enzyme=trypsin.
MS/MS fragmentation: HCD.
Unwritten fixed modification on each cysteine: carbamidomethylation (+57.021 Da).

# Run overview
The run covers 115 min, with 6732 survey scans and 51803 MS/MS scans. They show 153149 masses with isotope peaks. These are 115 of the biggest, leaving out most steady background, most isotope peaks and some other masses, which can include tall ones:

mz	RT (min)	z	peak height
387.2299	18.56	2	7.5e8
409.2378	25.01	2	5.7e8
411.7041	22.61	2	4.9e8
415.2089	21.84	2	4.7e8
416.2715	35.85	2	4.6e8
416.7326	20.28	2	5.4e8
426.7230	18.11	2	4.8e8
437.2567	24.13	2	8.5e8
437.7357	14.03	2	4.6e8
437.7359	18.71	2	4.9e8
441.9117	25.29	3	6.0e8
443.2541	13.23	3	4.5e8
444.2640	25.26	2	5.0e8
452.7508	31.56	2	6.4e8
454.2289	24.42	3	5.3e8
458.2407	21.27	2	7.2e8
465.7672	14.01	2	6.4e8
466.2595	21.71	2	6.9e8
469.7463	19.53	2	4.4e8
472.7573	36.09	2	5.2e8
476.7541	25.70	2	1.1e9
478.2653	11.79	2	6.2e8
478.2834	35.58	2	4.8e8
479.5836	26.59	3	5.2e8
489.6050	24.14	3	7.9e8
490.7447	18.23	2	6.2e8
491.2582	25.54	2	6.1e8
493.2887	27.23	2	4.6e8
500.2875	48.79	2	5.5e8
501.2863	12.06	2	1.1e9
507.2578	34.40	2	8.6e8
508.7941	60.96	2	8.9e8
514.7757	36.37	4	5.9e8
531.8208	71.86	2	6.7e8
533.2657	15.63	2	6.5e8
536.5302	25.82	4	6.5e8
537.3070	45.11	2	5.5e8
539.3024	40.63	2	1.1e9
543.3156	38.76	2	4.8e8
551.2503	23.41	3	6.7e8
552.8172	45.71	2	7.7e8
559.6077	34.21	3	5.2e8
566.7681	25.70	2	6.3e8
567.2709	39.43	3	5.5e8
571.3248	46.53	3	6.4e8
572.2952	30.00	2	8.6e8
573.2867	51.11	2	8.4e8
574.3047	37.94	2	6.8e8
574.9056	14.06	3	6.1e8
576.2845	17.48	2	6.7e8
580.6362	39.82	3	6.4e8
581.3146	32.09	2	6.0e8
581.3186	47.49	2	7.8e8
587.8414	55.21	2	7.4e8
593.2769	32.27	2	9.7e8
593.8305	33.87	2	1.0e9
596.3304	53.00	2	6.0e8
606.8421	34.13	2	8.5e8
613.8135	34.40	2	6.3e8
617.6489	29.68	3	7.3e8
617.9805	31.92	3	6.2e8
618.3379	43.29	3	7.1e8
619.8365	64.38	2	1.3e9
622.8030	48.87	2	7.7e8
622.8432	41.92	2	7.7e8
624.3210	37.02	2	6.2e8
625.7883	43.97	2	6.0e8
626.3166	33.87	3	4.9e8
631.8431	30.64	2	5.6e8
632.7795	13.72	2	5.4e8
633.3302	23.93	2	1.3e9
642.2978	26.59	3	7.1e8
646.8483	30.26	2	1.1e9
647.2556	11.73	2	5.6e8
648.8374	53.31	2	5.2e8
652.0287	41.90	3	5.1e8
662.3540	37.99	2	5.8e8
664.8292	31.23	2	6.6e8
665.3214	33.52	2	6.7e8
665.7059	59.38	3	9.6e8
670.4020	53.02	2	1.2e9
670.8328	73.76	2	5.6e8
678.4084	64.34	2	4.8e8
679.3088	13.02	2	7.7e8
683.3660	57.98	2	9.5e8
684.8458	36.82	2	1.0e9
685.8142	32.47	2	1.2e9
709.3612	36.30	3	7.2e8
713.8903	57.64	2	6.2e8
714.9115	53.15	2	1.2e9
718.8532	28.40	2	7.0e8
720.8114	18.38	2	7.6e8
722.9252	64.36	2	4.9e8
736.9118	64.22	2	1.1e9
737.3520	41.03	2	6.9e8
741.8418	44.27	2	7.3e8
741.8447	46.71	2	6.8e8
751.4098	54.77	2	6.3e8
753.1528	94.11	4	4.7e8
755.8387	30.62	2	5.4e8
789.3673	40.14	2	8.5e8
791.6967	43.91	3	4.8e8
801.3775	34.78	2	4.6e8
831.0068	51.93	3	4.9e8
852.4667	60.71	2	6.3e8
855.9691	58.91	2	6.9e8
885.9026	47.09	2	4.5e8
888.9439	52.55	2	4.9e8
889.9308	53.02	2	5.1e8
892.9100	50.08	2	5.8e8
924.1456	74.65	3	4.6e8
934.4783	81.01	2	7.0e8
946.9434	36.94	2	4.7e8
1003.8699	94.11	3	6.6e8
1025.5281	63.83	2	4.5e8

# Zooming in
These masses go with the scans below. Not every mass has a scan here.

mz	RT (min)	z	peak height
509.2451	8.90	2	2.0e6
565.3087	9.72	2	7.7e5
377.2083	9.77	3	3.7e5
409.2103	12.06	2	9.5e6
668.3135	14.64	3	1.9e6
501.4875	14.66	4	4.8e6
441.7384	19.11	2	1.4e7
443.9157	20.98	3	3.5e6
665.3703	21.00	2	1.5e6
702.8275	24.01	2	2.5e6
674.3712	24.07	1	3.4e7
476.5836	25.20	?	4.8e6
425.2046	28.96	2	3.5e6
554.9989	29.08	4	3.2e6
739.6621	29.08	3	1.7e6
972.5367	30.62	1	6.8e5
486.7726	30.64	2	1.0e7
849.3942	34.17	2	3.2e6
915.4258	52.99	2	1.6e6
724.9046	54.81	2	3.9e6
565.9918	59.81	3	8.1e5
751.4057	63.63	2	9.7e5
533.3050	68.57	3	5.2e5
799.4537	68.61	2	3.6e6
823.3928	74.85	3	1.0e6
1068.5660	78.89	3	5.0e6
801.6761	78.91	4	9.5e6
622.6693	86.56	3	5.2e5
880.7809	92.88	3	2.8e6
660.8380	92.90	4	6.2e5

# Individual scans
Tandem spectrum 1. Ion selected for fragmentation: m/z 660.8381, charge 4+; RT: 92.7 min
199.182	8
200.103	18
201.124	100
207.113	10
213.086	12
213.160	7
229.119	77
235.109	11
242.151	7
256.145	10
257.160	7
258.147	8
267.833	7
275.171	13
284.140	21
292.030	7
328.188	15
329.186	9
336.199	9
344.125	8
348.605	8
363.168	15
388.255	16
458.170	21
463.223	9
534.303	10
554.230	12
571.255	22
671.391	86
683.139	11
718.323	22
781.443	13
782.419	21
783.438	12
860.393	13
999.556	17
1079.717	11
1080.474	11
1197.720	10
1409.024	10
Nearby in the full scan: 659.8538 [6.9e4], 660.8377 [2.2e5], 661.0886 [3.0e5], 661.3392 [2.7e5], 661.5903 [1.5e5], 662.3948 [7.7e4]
Call: DLVPDMNLFYAQYASIQPWIQK (prob. 90%)
Fragment matches:
200.103 int(AQ)
201.124 a2
207.113 int(YA-CO)
213.086 int(PD)
213.160 int(LV)
229.119 b2
235.109 int(YA)
242.151 int(IQ)
256.145 int(PW-CO)
257.160 y2-H2O
258.147 y2-NH3
275.171 y2
284.140 int(PW)
328.188 b3
336.199 y5 2+
344.125 int(PDM)
363.168 int(YAQ)
388.255 y3
458.170 int(PDMN)
571.255 int(PDMNL)
671.391 y5
718.323 int(PDMNLF)
782.419 y6-NH3
999.556 y8

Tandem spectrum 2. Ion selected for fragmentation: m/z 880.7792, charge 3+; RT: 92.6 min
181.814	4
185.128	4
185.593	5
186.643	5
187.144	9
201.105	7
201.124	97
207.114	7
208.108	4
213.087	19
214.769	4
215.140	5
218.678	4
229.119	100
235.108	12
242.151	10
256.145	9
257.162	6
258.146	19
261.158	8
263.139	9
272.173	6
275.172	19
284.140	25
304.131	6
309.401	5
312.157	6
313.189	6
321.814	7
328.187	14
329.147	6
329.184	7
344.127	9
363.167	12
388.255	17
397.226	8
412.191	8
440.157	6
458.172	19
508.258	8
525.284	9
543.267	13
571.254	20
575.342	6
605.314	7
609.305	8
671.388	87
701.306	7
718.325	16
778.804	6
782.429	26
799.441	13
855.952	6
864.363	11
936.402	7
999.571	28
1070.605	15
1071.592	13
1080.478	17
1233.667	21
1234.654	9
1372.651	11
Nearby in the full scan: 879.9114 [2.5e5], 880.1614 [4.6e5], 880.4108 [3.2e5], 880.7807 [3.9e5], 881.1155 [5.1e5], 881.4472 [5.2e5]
The same neutral mass as scan 1, at another charge and at about the same time. The peaks in common include that scan's b2, b3, y2, y3, y5 and y8.
Call: DLVPDMNLFYAQYASIQPWIQK (prob. 90%)
Fragment matches:
201.124 a2
207.114 int(YA-CO)
213.087 int(PD)
229.119 b2
235.108 int(YA)
242.151 int(IQ)
256.145 int(PW-CO)
257.162 y2-H2O
258.146 y2-NH3
261.158 int(LF)
275.172 y2
284.140 int(PW)
312.157 int(VPD)
328.187 b3
329.184 int(SIQ)
344.127 int(PDM)
363.167 int(YAQ)
388.255 y3
397.226 int(PWI)
458.172 int(PDMN)
525.284 int(IQPW)
571.254 int(PDMNL)
671.388 y5
718.325 int(PDMNLF)
782.429 y6-NH3
799.441 y6
999.571 y8
1070.605 y9
1233.667 y10

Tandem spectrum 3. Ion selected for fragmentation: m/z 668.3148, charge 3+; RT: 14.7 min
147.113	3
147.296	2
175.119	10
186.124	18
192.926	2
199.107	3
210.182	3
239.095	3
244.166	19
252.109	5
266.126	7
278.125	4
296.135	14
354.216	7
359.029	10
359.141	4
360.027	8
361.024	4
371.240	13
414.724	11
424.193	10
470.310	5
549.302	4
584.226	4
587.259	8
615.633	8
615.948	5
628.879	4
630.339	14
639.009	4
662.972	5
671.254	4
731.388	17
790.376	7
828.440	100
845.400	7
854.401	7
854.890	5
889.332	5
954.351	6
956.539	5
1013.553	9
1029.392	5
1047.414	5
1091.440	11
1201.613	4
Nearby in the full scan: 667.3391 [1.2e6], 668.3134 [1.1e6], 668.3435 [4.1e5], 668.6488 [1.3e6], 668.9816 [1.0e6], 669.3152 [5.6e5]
Call: TGHQCSMSTGKPTCVPVR (prob. 99%)
Fragment matches:
175.119 y1
186.124 y3 2+
199.107 int(PT)
266.126 int(HQ)
278.125 b3-H2O
296.135 b3
354.216 y3-NH3
359.141 int(PTC)
371.240 y3
414.724 y7 2+
424.193 b4
470.310 y4
549.302 y10-NH3 2+
584.226 b5
630.339 y5
671.254 b6
731.388 y6
790.376 y14 2+
828.440 y7
845.400 y15-H2O 2+
854.401 y15 2+
889.332 b8
956.539 y8
1013.553 y9
1029.392 b10-H2O
1047.414 b10

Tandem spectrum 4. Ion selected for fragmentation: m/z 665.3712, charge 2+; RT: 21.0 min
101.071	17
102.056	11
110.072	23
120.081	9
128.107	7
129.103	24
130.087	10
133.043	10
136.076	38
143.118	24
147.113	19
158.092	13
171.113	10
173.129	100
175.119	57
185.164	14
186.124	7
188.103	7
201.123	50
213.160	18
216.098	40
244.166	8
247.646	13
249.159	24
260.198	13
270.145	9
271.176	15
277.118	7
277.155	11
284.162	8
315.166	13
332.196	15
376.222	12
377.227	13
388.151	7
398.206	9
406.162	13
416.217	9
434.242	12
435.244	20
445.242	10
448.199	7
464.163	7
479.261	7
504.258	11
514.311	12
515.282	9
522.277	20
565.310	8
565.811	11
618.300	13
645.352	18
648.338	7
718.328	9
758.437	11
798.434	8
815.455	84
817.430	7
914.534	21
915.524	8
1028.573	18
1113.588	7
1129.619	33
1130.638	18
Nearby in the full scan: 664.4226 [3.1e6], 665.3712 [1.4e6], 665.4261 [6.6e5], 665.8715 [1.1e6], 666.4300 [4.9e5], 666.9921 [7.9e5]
Call: TVTNVGLMNRPK (prob. 99%)
Fragment matches:
129.103 y1-H2O
130.087 y1-NH3
147.113 y1
173.129 a2
201.123 b2
244.166 y2
284.162 b3-H2O
315.166 int(VTN)
398.206 b4-H2O
416.217 b4
514.311 y4
515.282 b5
565.310 y10 2+
565.811 y10 2+ isotope
645.352 y5
758.437 y6
798.434 y7-NH3
815.455 y7
914.534 y8
1028.573 y9
1129.619 y10

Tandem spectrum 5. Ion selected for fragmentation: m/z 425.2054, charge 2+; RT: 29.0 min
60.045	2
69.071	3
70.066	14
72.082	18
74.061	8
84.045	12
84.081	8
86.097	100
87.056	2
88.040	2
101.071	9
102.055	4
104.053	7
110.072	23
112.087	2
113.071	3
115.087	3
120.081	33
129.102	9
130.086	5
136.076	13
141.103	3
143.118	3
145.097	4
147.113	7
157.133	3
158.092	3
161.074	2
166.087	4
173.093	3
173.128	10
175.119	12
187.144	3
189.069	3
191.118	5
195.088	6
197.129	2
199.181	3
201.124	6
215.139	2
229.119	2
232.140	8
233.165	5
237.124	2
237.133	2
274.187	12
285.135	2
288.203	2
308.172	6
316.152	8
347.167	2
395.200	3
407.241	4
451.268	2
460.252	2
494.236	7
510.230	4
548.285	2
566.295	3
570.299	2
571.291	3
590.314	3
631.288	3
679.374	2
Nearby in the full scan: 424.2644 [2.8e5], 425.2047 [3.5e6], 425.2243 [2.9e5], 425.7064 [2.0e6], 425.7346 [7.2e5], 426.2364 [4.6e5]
Call: AFHFDGR (prob. 85%); alternatively something unlisted (prob. 15%)
Fragment matches:
88.040 imm D
110.072 imm H
112.087 imm R-NH3
120.081 imm F
158.092 y1-NH3
175.119 y1
191.118 a2
232.140 y2
316.152 y5 2+
347.167 y3
494.236 y4

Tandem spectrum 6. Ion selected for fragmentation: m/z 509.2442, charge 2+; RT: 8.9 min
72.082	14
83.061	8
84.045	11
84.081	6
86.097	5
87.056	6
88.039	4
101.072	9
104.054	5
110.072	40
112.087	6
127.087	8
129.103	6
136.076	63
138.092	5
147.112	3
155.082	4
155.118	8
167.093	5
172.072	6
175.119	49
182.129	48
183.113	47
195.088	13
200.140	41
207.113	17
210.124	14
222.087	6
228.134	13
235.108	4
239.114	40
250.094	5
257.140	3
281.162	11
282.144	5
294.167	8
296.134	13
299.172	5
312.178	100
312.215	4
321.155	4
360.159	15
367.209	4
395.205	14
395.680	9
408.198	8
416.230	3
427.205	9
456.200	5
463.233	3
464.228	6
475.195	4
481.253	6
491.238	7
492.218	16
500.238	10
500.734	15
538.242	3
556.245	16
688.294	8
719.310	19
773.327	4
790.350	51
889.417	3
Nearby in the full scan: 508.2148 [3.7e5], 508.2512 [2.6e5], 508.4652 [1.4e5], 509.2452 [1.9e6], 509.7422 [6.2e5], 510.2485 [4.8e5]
Call: QVAYEDHR (prob. 99%)
Fragment matches:
72.082 imm V
84.045 imm E-H2O
88.039 imm D
101.072 a1
110.072 imm H
112.087 imm R-NH3
136.076 imm Y
175.119 y1
200.140 a2
207.113 int(AY-CO)
210.124 b2-H2O
228.134 b2
235.108 int(AY)
281.162 b3-H2O
282.144 b3-NH3
294.167 y2-H2O
299.172 b3
312.178 y2
360.159 y5 2+
395.680 y6 2+
427.205 y3
500.238 prec-H2O 2+
538.242 y4-H2O
556.245 y4
688.294 b6-H2O
719.310 y5
773.327 y6-NH3
790.350 y6
889.417 y7

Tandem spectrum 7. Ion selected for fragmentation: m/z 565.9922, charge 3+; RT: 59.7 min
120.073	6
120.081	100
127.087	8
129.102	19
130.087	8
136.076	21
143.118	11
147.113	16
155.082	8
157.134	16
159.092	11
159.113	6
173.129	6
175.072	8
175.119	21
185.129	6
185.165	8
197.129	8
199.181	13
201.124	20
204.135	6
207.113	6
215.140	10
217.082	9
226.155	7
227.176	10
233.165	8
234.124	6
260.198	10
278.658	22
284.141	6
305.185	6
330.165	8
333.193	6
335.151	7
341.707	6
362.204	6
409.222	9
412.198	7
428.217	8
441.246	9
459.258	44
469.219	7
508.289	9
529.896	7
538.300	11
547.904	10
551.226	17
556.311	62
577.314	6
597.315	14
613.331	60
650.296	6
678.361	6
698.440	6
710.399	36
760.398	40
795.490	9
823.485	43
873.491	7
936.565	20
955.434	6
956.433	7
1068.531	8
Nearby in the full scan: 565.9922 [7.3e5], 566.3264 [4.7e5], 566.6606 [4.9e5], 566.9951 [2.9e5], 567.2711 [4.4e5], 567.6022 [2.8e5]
Call: KPWQGILLFGPPGTGK (prob. 99%)
Fragment matches:
120.081 imm F
127.087 int(GP-CO)
129.102 y1-H2O
130.087 y1-NH3
147.113 y1
155.082 int(GP)
159.092 imm W
199.181 int(IL-CO)
204.135 y2
226.155 b2
227.176 int(IL)
278.658 y6 2+
284.141 int(PW)
305.185 y3
362.204 y4
412.198 int(PWQ)
441.246 y5-H2O
459.258 y5
469.219 int(PWQG)
538.300 y6-H2O
556.311 y6
597.315 b5
613.331 y7
710.399 b6
760.398 y8
795.490 a7
823.485 b7
873.491 y9
936.565 b8

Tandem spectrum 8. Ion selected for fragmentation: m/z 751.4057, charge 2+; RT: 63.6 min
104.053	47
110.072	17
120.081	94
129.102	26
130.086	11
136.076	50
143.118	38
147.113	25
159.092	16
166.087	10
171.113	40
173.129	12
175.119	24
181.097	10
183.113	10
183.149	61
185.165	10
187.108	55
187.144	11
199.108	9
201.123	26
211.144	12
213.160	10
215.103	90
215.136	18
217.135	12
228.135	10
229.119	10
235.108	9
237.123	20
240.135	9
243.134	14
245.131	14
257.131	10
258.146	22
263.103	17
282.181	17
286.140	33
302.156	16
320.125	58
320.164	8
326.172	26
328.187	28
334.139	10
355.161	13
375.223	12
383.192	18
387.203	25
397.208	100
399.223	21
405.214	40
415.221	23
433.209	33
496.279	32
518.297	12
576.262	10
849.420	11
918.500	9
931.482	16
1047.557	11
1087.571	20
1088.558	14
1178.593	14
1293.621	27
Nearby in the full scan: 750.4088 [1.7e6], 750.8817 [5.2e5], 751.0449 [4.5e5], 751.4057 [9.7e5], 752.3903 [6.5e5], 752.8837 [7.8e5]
Call: GLMIGVELIDEQGK (prob. 60%); alternatively something unlisted (prob. 40%)
Fragment matches:
104.053 imm M
129.102 y1-H2O
130.086 y1-NH3
143.118 a2
147.113 y1
171.113 b2
187.108 y2-NH3
302.156 b3
576.262 y5
931.482 y8
1087.571 y10

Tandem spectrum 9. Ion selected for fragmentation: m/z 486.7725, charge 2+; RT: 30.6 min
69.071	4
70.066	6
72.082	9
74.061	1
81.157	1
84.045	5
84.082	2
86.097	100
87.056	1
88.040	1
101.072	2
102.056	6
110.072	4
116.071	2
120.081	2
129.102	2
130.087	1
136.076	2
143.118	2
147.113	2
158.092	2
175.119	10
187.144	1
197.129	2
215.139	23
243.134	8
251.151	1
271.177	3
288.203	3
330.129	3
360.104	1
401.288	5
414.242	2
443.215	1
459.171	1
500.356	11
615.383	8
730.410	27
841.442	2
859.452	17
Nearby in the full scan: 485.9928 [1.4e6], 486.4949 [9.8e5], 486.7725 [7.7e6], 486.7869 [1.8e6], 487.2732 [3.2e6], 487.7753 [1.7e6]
Call: IEDDVIIR (prob. 99%)
Fragment matches:
72.082 imm V
84.045 imm E-H2O
86.097 imm L/I
88.040 imm D
102.056 imm E
158.092 y1-NH3
175.119 y1
215.139 a2
243.134 b2
271.177 y2-NH3
288.203 y2
330.129 int(DDV)
360.104 int(EDD)
401.288 y3
443.215 int(DDVI)
459.171 int(EDDV)
500.356 y4
615.383 y5
730.410 y6
841.442 y7-H2O
859.452 y7

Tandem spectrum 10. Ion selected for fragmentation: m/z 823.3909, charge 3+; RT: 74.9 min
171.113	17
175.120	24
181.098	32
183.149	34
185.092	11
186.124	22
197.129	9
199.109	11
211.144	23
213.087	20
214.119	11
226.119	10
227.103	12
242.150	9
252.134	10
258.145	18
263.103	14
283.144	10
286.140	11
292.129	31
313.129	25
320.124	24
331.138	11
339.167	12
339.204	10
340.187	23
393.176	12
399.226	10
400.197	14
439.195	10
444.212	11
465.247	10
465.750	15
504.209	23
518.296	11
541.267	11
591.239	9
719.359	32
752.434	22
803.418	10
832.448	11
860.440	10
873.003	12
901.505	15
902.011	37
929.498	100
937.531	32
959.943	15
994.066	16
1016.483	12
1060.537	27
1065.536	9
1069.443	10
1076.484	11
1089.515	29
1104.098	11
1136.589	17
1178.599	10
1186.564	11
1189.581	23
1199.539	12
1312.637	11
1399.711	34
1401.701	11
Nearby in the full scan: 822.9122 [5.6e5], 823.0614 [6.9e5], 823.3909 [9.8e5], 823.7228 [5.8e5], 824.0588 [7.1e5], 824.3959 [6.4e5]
Call: GSWFSPDYQPLEMPLSDQIEK at M+1 (prob. 90%)
Fragment matches:
258.145 y2-H2O
313.129 b3-H2O
331.138 b3
339.204 int(QPL)
340.187 int(PLE)
444.212 int(LSDQ)
465.247 y8 2+
465.750 y8 2+ isotope
504.209 int(PDYQ)
541.267 int(PLSDQ)
719.359 y6
832.448 y7
929.498 y8
1060.537 y9
1189.581 y10
1399.711 y12

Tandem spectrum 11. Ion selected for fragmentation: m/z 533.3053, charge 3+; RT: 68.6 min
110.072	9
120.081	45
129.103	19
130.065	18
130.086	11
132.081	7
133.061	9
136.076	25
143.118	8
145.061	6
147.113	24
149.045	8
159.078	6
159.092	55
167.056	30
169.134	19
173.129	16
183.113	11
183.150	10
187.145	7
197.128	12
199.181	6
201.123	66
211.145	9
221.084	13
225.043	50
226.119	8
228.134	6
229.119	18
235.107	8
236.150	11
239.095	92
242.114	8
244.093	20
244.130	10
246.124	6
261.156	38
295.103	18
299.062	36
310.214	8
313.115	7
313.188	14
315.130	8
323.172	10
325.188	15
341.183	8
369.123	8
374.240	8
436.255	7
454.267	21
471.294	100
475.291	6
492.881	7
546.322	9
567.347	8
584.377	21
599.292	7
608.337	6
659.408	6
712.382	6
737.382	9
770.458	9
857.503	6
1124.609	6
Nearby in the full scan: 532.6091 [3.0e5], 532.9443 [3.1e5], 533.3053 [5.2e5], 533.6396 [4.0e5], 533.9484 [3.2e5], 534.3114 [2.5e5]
Call: SGPVLLSSSWLPLNK (prob. 99%)
Fragment matches:
129.103 y1-H2O
130.086 y1-NH3
145.061 b2
147.113 y1
159.092 imm W
236.150 y4 2+
242.114 b3
244.130 y2-NH3
261.156 y2
310.214 int(PVL)
313.188 a4
323.172 b4-H2O
325.188 int(PLN)
341.183 b4
374.240 y3
436.255 b5-H2O
454.267 b5
471.294 y4
567.347 b6
584.377 y5
770.458 y6

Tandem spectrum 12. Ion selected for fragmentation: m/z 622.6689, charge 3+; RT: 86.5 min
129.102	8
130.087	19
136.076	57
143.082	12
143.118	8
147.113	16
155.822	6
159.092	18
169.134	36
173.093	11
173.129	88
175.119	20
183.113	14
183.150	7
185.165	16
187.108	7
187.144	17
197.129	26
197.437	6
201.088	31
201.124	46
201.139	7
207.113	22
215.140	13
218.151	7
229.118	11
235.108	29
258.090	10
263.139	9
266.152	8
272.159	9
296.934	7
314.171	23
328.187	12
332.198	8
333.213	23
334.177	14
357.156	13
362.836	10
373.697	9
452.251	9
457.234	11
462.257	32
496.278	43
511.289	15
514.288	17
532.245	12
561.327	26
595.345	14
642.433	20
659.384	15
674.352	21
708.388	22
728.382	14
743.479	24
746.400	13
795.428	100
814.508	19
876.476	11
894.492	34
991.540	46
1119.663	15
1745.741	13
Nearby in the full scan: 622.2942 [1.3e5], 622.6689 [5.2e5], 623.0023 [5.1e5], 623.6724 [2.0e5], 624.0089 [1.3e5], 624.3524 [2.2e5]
Call: no reliable match

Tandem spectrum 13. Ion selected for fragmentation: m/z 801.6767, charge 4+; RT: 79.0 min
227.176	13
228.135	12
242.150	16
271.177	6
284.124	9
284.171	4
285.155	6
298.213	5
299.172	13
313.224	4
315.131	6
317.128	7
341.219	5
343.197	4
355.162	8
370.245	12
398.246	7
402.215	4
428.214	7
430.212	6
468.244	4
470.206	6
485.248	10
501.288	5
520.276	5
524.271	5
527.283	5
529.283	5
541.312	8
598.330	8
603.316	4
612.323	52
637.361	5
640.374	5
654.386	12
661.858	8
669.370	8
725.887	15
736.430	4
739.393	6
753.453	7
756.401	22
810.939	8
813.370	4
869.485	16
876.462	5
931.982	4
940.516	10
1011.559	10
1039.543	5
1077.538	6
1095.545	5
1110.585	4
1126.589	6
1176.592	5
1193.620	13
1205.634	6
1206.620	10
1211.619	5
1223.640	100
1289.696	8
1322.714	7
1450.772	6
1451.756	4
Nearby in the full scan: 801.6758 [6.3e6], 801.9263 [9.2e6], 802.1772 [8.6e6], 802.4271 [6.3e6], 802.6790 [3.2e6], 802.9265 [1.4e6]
Call: IIAENLVDNGATLQMGIGAVPDAALSALSNHK (prob. 99%)
Fragment matches:
227.176 b2
228.135 int(NL)
242.150 int(LQ)
284.124 int(PDA)
284.171 y2
298.213 b3
299.172 int(GIGA)
315.131 int(AEN)
317.128 int(QMG)
341.219 int(IGAV)
343.197 int(TLQ)
355.162 int(PDAA)
428.214 int(IAEN)
430.212 int(LQMG)
468.244 int(PDAAL)
485.248 y4
524.271 b5-NH3
598.330 y5
603.316 y12-H2O 2+
612.323 y12 2+
637.361 b6-NH3
654.386 b6
661.858 y13 2+
669.370 y6
725.887 y15 2+
736.430 b7-NH3
753.453 b7
756.401 y7
810.939 y17 2+
869.485 y8
876.462 y18 2+
931.982 y19-NH3 2+
940.516 y9
1011.559 y10
1039.543 b10
1110.585 b11
1126.589 y11
1193.620 b12-H2O
1205.634 y12-H2O
1206.620 y12-NH3
1211.619 b12
1223.640 y12
1322.714 y13
1450.772 y15

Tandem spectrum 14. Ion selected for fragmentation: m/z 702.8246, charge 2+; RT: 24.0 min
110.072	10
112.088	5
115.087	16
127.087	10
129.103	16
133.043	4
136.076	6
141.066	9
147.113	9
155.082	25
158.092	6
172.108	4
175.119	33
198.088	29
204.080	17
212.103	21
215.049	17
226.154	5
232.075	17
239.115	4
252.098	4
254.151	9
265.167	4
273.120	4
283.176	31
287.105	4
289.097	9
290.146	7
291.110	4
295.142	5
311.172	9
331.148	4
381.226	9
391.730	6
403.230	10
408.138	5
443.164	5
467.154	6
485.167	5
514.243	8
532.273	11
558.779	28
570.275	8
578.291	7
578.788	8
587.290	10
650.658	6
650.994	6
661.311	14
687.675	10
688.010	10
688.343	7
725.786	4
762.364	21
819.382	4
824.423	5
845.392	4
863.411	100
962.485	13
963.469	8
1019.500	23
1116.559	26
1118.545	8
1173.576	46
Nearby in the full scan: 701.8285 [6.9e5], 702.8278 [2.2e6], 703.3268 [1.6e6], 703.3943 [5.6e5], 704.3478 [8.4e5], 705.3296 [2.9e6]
Call: ACGPGVTTEEIDR (prob. 99%)
Fragment matches:
112.088 imm R-NH3
127.087 int(GP-CO)
133.043 imm C(cam)
155.082 int(GP)
158.092 y1-NH3
175.119 y1
204.080 a2
212.103 int(GPG)
232.075 b2
254.151 int(PGV)
273.120 y2-NH3
289.097 b3
290.146 y2
311.172 int(GPGV)
403.230 y3
532.273 y4
558.779 y10 2+
578.291 y11-H2O 2+
578.788 y11-H2O 2+ isotope
587.290 y11 2+
661.311 y5
762.364 y6
845.392 y7-H2O
863.411 y7
962.485 y8
1019.500 y9
1116.559 y10
1173.576 y11

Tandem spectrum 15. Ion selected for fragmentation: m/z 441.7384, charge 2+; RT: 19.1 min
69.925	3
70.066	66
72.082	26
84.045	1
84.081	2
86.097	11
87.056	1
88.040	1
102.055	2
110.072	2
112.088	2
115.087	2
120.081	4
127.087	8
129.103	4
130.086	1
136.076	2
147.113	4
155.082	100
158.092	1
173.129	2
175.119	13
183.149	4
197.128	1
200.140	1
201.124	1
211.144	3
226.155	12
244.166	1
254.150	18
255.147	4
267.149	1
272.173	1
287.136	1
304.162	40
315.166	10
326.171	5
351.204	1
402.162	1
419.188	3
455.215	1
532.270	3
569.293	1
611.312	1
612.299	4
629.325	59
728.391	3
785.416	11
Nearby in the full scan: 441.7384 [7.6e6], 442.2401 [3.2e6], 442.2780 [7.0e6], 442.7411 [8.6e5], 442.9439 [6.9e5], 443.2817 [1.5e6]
Call: PGVPLDER (prob. 99%)
Fragment matches:
70.066 imm P
72.082 imm V
84.045 imm E-H2O
86.097 imm L/I
88.040 imm D
102.055 imm E
112.088 imm R-NH3
127.087 a2
155.082 b2
158.092 y1-NH3
175.119 y1
183.149 int(PL-CO)
197.128 int(VP)
211.144 int(PL)
226.155 a3
254.150 b3
287.136 y2-NH3
304.162 y2
315.166 y5 2+
326.171 int(PLD)
351.204 b4
402.162 y3-NH3
419.188 y3
455.215 int(PLDE)
532.270 y4
611.312 y5-H2O
612.299 y5-NH3
629.325 y5
728.391 y6
785.416 y7

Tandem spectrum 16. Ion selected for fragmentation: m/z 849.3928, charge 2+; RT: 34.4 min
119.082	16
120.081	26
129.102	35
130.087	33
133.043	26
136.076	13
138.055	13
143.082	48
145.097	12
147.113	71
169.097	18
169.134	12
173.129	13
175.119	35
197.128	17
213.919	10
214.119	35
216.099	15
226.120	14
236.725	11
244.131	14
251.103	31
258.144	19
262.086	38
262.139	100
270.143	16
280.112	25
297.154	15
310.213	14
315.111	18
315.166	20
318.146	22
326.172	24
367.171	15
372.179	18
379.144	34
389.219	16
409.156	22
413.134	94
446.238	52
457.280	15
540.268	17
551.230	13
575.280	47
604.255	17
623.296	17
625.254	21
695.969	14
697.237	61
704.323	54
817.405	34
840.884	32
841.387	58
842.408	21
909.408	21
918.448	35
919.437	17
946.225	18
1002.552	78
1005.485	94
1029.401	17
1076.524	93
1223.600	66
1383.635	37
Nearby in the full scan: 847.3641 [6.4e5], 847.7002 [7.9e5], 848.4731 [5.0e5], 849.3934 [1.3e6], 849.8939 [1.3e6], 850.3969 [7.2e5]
Call: AAATCFASTIEEGNQK (prob. 99%)
Fragment matches:
120.081 imm F
129.102 y1-H2O
130.087 y1-NH3
133.043 imm C(cam)
143.082 b2
147.113 y1
214.119 b3
226.120 int(AAT-H2O)
244.131 int(AAT)
258.144 y2-NH3
262.086 int(TC)
297.154 b4-H2O
315.166 b4
372.179 int(IEE)
379.144 int(CFA)
389.219 y3
409.156 int(TCF)
446.238 y4
575.280 y5
604.255 b6-H2O
704.323 y6
817.405 y7
840.884 prec-NH3 2+
841.387 prec-NH3 2+ isotope
918.448 y8
1005.485 y9
1076.524 y10
1223.600 y11
1383.635 y12

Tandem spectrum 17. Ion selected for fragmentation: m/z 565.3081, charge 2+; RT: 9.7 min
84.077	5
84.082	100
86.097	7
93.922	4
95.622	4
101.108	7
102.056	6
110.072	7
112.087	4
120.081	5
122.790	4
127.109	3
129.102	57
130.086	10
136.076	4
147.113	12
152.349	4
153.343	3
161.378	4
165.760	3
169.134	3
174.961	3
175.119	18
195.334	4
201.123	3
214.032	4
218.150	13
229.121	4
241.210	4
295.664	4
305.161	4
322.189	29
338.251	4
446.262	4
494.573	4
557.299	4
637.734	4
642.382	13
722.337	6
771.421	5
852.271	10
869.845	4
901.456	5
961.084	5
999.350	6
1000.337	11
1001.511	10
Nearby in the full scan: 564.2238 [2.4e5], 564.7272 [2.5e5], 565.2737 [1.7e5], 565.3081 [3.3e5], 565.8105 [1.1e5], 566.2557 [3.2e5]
Call: KTEEPVVEAK (prob. 99%)
Fragment matches:
84.082 imm K-NH3
101.108 a1
102.056 imm E
129.102 y1-H2O
130.086 y1-NH3
147.113 y1
201.123 y2-NH3
218.150 y2
446.262 y4
642.382 y6
771.421 y7
1001.511 y9

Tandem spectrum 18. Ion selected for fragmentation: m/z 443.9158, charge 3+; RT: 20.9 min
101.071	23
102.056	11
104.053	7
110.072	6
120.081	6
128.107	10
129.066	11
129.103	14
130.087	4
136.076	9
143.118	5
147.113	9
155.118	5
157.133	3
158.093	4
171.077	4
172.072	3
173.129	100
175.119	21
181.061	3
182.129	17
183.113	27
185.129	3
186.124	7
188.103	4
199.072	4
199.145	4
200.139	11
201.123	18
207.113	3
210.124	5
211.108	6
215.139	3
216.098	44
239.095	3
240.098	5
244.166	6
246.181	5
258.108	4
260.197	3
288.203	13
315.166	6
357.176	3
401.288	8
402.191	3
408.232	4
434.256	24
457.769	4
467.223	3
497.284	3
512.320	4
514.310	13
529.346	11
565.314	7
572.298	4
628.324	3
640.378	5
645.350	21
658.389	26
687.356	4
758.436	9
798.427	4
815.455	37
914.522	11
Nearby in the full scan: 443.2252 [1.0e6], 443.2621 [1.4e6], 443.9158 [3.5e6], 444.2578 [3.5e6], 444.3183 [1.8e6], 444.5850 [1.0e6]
The same neutral mass as scan 4, in a different charge state and at about the same time. The peaks in common include scan 4's y1, y2, y4, y5, y6, y7, y8 and y10 2+.
Call: TVTNVGLMNRPK (prob. 99%)
Fragment matches:
104.053 imm M
129.103 y1-H2O
130.087 y1-NH3
147.113 y1
173.129 a2
183.113 b2-H2O
188.103 int(TN-CO)
201.123 b2
216.098 int(TN)
244.166 y2
315.166 int(VTN)
402.191 int(MNR)
408.232 y7 2+
457.769 y8 2+
497.284 y4-NH3
514.310 y4
565.314 y10 2+
572.298 b6
628.324 y5-NH3
645.350 y5
758.436 y6
815.455 y7
914.522 y8

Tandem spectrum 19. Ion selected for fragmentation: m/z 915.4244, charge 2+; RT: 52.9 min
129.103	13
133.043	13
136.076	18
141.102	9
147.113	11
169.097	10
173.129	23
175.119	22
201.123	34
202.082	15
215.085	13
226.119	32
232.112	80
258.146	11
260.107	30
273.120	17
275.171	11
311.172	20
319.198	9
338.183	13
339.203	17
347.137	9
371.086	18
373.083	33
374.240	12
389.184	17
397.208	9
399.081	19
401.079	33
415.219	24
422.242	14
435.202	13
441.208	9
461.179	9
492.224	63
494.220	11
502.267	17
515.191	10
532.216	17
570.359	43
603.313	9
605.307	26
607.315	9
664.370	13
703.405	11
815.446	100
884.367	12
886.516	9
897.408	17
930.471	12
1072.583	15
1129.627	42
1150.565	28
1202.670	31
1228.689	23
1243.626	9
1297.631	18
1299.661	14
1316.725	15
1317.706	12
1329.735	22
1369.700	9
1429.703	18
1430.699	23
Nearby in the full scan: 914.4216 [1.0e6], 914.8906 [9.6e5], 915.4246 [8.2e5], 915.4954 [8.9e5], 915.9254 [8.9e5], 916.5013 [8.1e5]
Call: CVSNAFGYDPLIGCQK at M+1 (prob. 99%)
Fragment matches:
129.103 y1-H2O
133.043 a1
136.076 imm Y
147.113 y1
232.112 a2
258.146 y2-NH3
260.107 b2
273.120 int(SNA)
275.171 y2
347.137 b3
435.202 y3
461.179 b4
492.224 y4
515.191 b5-NH3
532.216 b5
605.307 y5
815.446 y7
930.471 y8
1150.565 y10
1297.631 y11

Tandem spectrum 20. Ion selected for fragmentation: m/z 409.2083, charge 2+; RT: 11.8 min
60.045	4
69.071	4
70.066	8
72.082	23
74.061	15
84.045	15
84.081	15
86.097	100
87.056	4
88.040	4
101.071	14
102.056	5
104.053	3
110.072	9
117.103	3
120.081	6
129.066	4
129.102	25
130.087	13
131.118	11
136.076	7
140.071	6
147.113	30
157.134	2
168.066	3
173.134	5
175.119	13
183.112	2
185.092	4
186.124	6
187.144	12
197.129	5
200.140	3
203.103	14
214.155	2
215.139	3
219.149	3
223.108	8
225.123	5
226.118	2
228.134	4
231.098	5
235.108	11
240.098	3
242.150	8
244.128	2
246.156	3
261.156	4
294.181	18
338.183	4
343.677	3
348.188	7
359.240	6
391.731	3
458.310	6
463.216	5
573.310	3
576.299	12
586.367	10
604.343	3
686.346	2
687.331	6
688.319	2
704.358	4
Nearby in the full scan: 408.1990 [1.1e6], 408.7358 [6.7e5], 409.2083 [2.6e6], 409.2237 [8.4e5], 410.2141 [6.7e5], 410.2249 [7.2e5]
Call: no peptide assigned

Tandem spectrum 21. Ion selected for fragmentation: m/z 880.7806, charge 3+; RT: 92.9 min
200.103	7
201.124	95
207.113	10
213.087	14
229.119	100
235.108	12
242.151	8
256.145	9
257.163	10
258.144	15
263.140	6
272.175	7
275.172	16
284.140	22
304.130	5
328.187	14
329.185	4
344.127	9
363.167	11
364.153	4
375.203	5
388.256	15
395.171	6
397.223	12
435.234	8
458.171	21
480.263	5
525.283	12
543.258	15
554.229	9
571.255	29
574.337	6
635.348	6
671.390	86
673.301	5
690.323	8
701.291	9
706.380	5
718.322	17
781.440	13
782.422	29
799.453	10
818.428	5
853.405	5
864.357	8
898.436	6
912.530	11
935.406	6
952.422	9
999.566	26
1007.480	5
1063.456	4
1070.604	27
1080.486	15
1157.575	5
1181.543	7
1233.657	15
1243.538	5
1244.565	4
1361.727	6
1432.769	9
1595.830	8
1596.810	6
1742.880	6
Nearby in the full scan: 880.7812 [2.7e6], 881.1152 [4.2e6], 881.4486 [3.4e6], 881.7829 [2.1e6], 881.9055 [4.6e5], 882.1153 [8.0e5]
Same neutral mass as scan 1, at another charge and at about the same time. The peaks in common include scan 1's b2, b3, y2, y3, y5 and y8.
Call: DLVPDMNLFYAQYASIQPWIQK (prob. 99%)
Fragment matches:
200.103 int(AQ)
201.124 a2
207.113 int(YA-CO)
213.087 int(PD)
229.119 b2
235.108 int(YA)
242.151 int(IQ)
256.145 int(PW-CO)
257.163 y2-H2O
258.144 y2-NH3
275.172 y2
284.140 int(PW)
328.187 b3
329.185 int(SIQ)
344.127 int(PDM)
363.167 int(YAQ)
375.203 int(NLF)
388.256 y3
397.223 int(PWI)
458.171 int(PDMN)
525.283 int(IQPW)
571.255 int(PDMNL)
574.337 y4
671.390 y5
718.322 int(PDMNLF)
782.422 y6-NH3
799.453 y6
898.436 b8
912.530 y7
999.566 y8
1070.604 y9
1233.657 y10
1361.727 y11
1432.769 y12
1595.830 y13
1742.880 y14

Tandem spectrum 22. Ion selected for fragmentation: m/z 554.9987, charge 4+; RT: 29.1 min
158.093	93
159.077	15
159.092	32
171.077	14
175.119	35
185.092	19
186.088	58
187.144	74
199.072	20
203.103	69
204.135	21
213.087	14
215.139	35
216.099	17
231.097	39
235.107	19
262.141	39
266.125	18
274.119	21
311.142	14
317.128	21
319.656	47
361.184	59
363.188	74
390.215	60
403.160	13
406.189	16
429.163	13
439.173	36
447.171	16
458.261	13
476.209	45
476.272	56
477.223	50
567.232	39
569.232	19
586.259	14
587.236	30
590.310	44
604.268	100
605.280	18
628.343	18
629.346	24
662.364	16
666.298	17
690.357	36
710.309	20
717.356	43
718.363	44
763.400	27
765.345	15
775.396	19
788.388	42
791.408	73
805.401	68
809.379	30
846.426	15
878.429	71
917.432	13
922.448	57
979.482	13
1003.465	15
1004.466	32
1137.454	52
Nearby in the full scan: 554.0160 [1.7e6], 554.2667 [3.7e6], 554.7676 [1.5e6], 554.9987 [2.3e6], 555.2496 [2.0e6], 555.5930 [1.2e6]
Call: DWHQVGQTKPDCCELTDK (prob. 90%)
Fragment matches:
159.092 imm W
262.141 y2
274.119 a2
363.188 y3
439.173 b3
458.261 y4-H2O
476.272 y4
567.232 b4
569.232 y9 2+
666.298 b5
765.345 y6
1137.454 y9
Likely also present: NAMTSNVWGK, charge 2, m/z 554.27; its peaks: b2 186.088, y2 204.135, b3 317.128, y3 390.215, y6 690.357, y7 791.408, y8 922.448

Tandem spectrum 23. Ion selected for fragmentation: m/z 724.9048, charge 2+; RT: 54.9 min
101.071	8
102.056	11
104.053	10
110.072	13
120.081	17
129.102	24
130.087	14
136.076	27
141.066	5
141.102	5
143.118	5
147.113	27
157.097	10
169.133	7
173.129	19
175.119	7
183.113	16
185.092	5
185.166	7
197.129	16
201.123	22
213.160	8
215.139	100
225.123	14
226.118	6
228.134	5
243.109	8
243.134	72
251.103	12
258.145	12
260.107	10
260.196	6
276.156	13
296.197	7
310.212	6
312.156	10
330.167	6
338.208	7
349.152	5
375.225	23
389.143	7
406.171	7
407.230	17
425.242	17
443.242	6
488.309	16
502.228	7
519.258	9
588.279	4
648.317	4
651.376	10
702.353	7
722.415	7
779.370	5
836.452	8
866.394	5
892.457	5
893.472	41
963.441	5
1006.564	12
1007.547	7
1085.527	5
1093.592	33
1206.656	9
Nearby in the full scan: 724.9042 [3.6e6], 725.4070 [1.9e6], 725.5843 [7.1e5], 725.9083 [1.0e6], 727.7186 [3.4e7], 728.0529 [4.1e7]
Call: ELISLGNAYIVEK (prob. 99%)
Fragment matches:
102.056 a1
129.102 y1-H2O
130.087 y1-NH3
136.076 imm Y
147.113 y1
173.129 int(IS-CO)
183.113 int(IS-H2O)
185.166 int(IV-CO)
201.123 int(IS)
213.160 int(IV)
215.139 a2
225.123 b2-H2O
243.109 int(GNA)
243.134 b2
258.145 y2-H2O
276.156 y2
338.208 b3-H2O
349.152 int(NAY)
375.225 y3
406.171 int(GNAY)
425.242 b4-H2O
488.309 y4
651.376 y5
722.415 y6
836.452 y7
893.472 y8
1006.564 y9
1093.592 y10

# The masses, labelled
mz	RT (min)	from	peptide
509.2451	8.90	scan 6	QVAYEDHR
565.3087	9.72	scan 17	KTEEPVVEAK
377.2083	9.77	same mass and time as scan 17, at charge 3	KTEEPVVEAK
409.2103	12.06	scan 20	not assigned
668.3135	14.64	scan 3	TGHQCSMSTGKPTCVPVR
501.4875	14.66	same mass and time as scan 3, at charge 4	TGHQCSMSTGKPTCVPVR
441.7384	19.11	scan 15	PGVPLDER
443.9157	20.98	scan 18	TVTNVGLMNRPK
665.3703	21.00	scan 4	TVTNVGLMNRPK
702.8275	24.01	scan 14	ACGPGVTTEEIDR
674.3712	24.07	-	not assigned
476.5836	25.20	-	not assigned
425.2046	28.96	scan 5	AFHFDGR
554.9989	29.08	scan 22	DWHQVGQTKPDCCELTDK
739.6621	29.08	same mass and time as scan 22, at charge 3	DWHQVGQTKPDCCELTDK
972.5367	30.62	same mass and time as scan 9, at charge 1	IEDDVIIR
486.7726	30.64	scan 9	IEDDVIIR
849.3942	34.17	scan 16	AAATCFASTIEEGNQK
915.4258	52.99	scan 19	CVSNAFGYDPLIGCQK at M+1
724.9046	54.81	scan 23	ELISLGNAYIVEK
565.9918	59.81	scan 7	KPWQGILLFGPPGTGK
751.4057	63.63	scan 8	GLMIGVELIDEQGK (uncertain)
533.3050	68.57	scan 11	SGPVLLSSSWLPLNK
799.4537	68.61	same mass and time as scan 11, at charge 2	SGPVLLSSSWLPLNK
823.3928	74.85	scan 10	GSWFSPDYQPLEMPLSDQIEK at M+1
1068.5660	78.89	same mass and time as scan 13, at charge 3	IIAENLVDNGATLQMGIGAVPDAALSALSNHK
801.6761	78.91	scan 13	IIAENLVDNGATLQMGIGAVPDAALSALSNHK
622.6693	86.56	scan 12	not assigned
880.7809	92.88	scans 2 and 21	DLVPDMNLFYAQYASIQPWIQK
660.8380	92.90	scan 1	DLVPDMNLFYAQYASIQPWIQK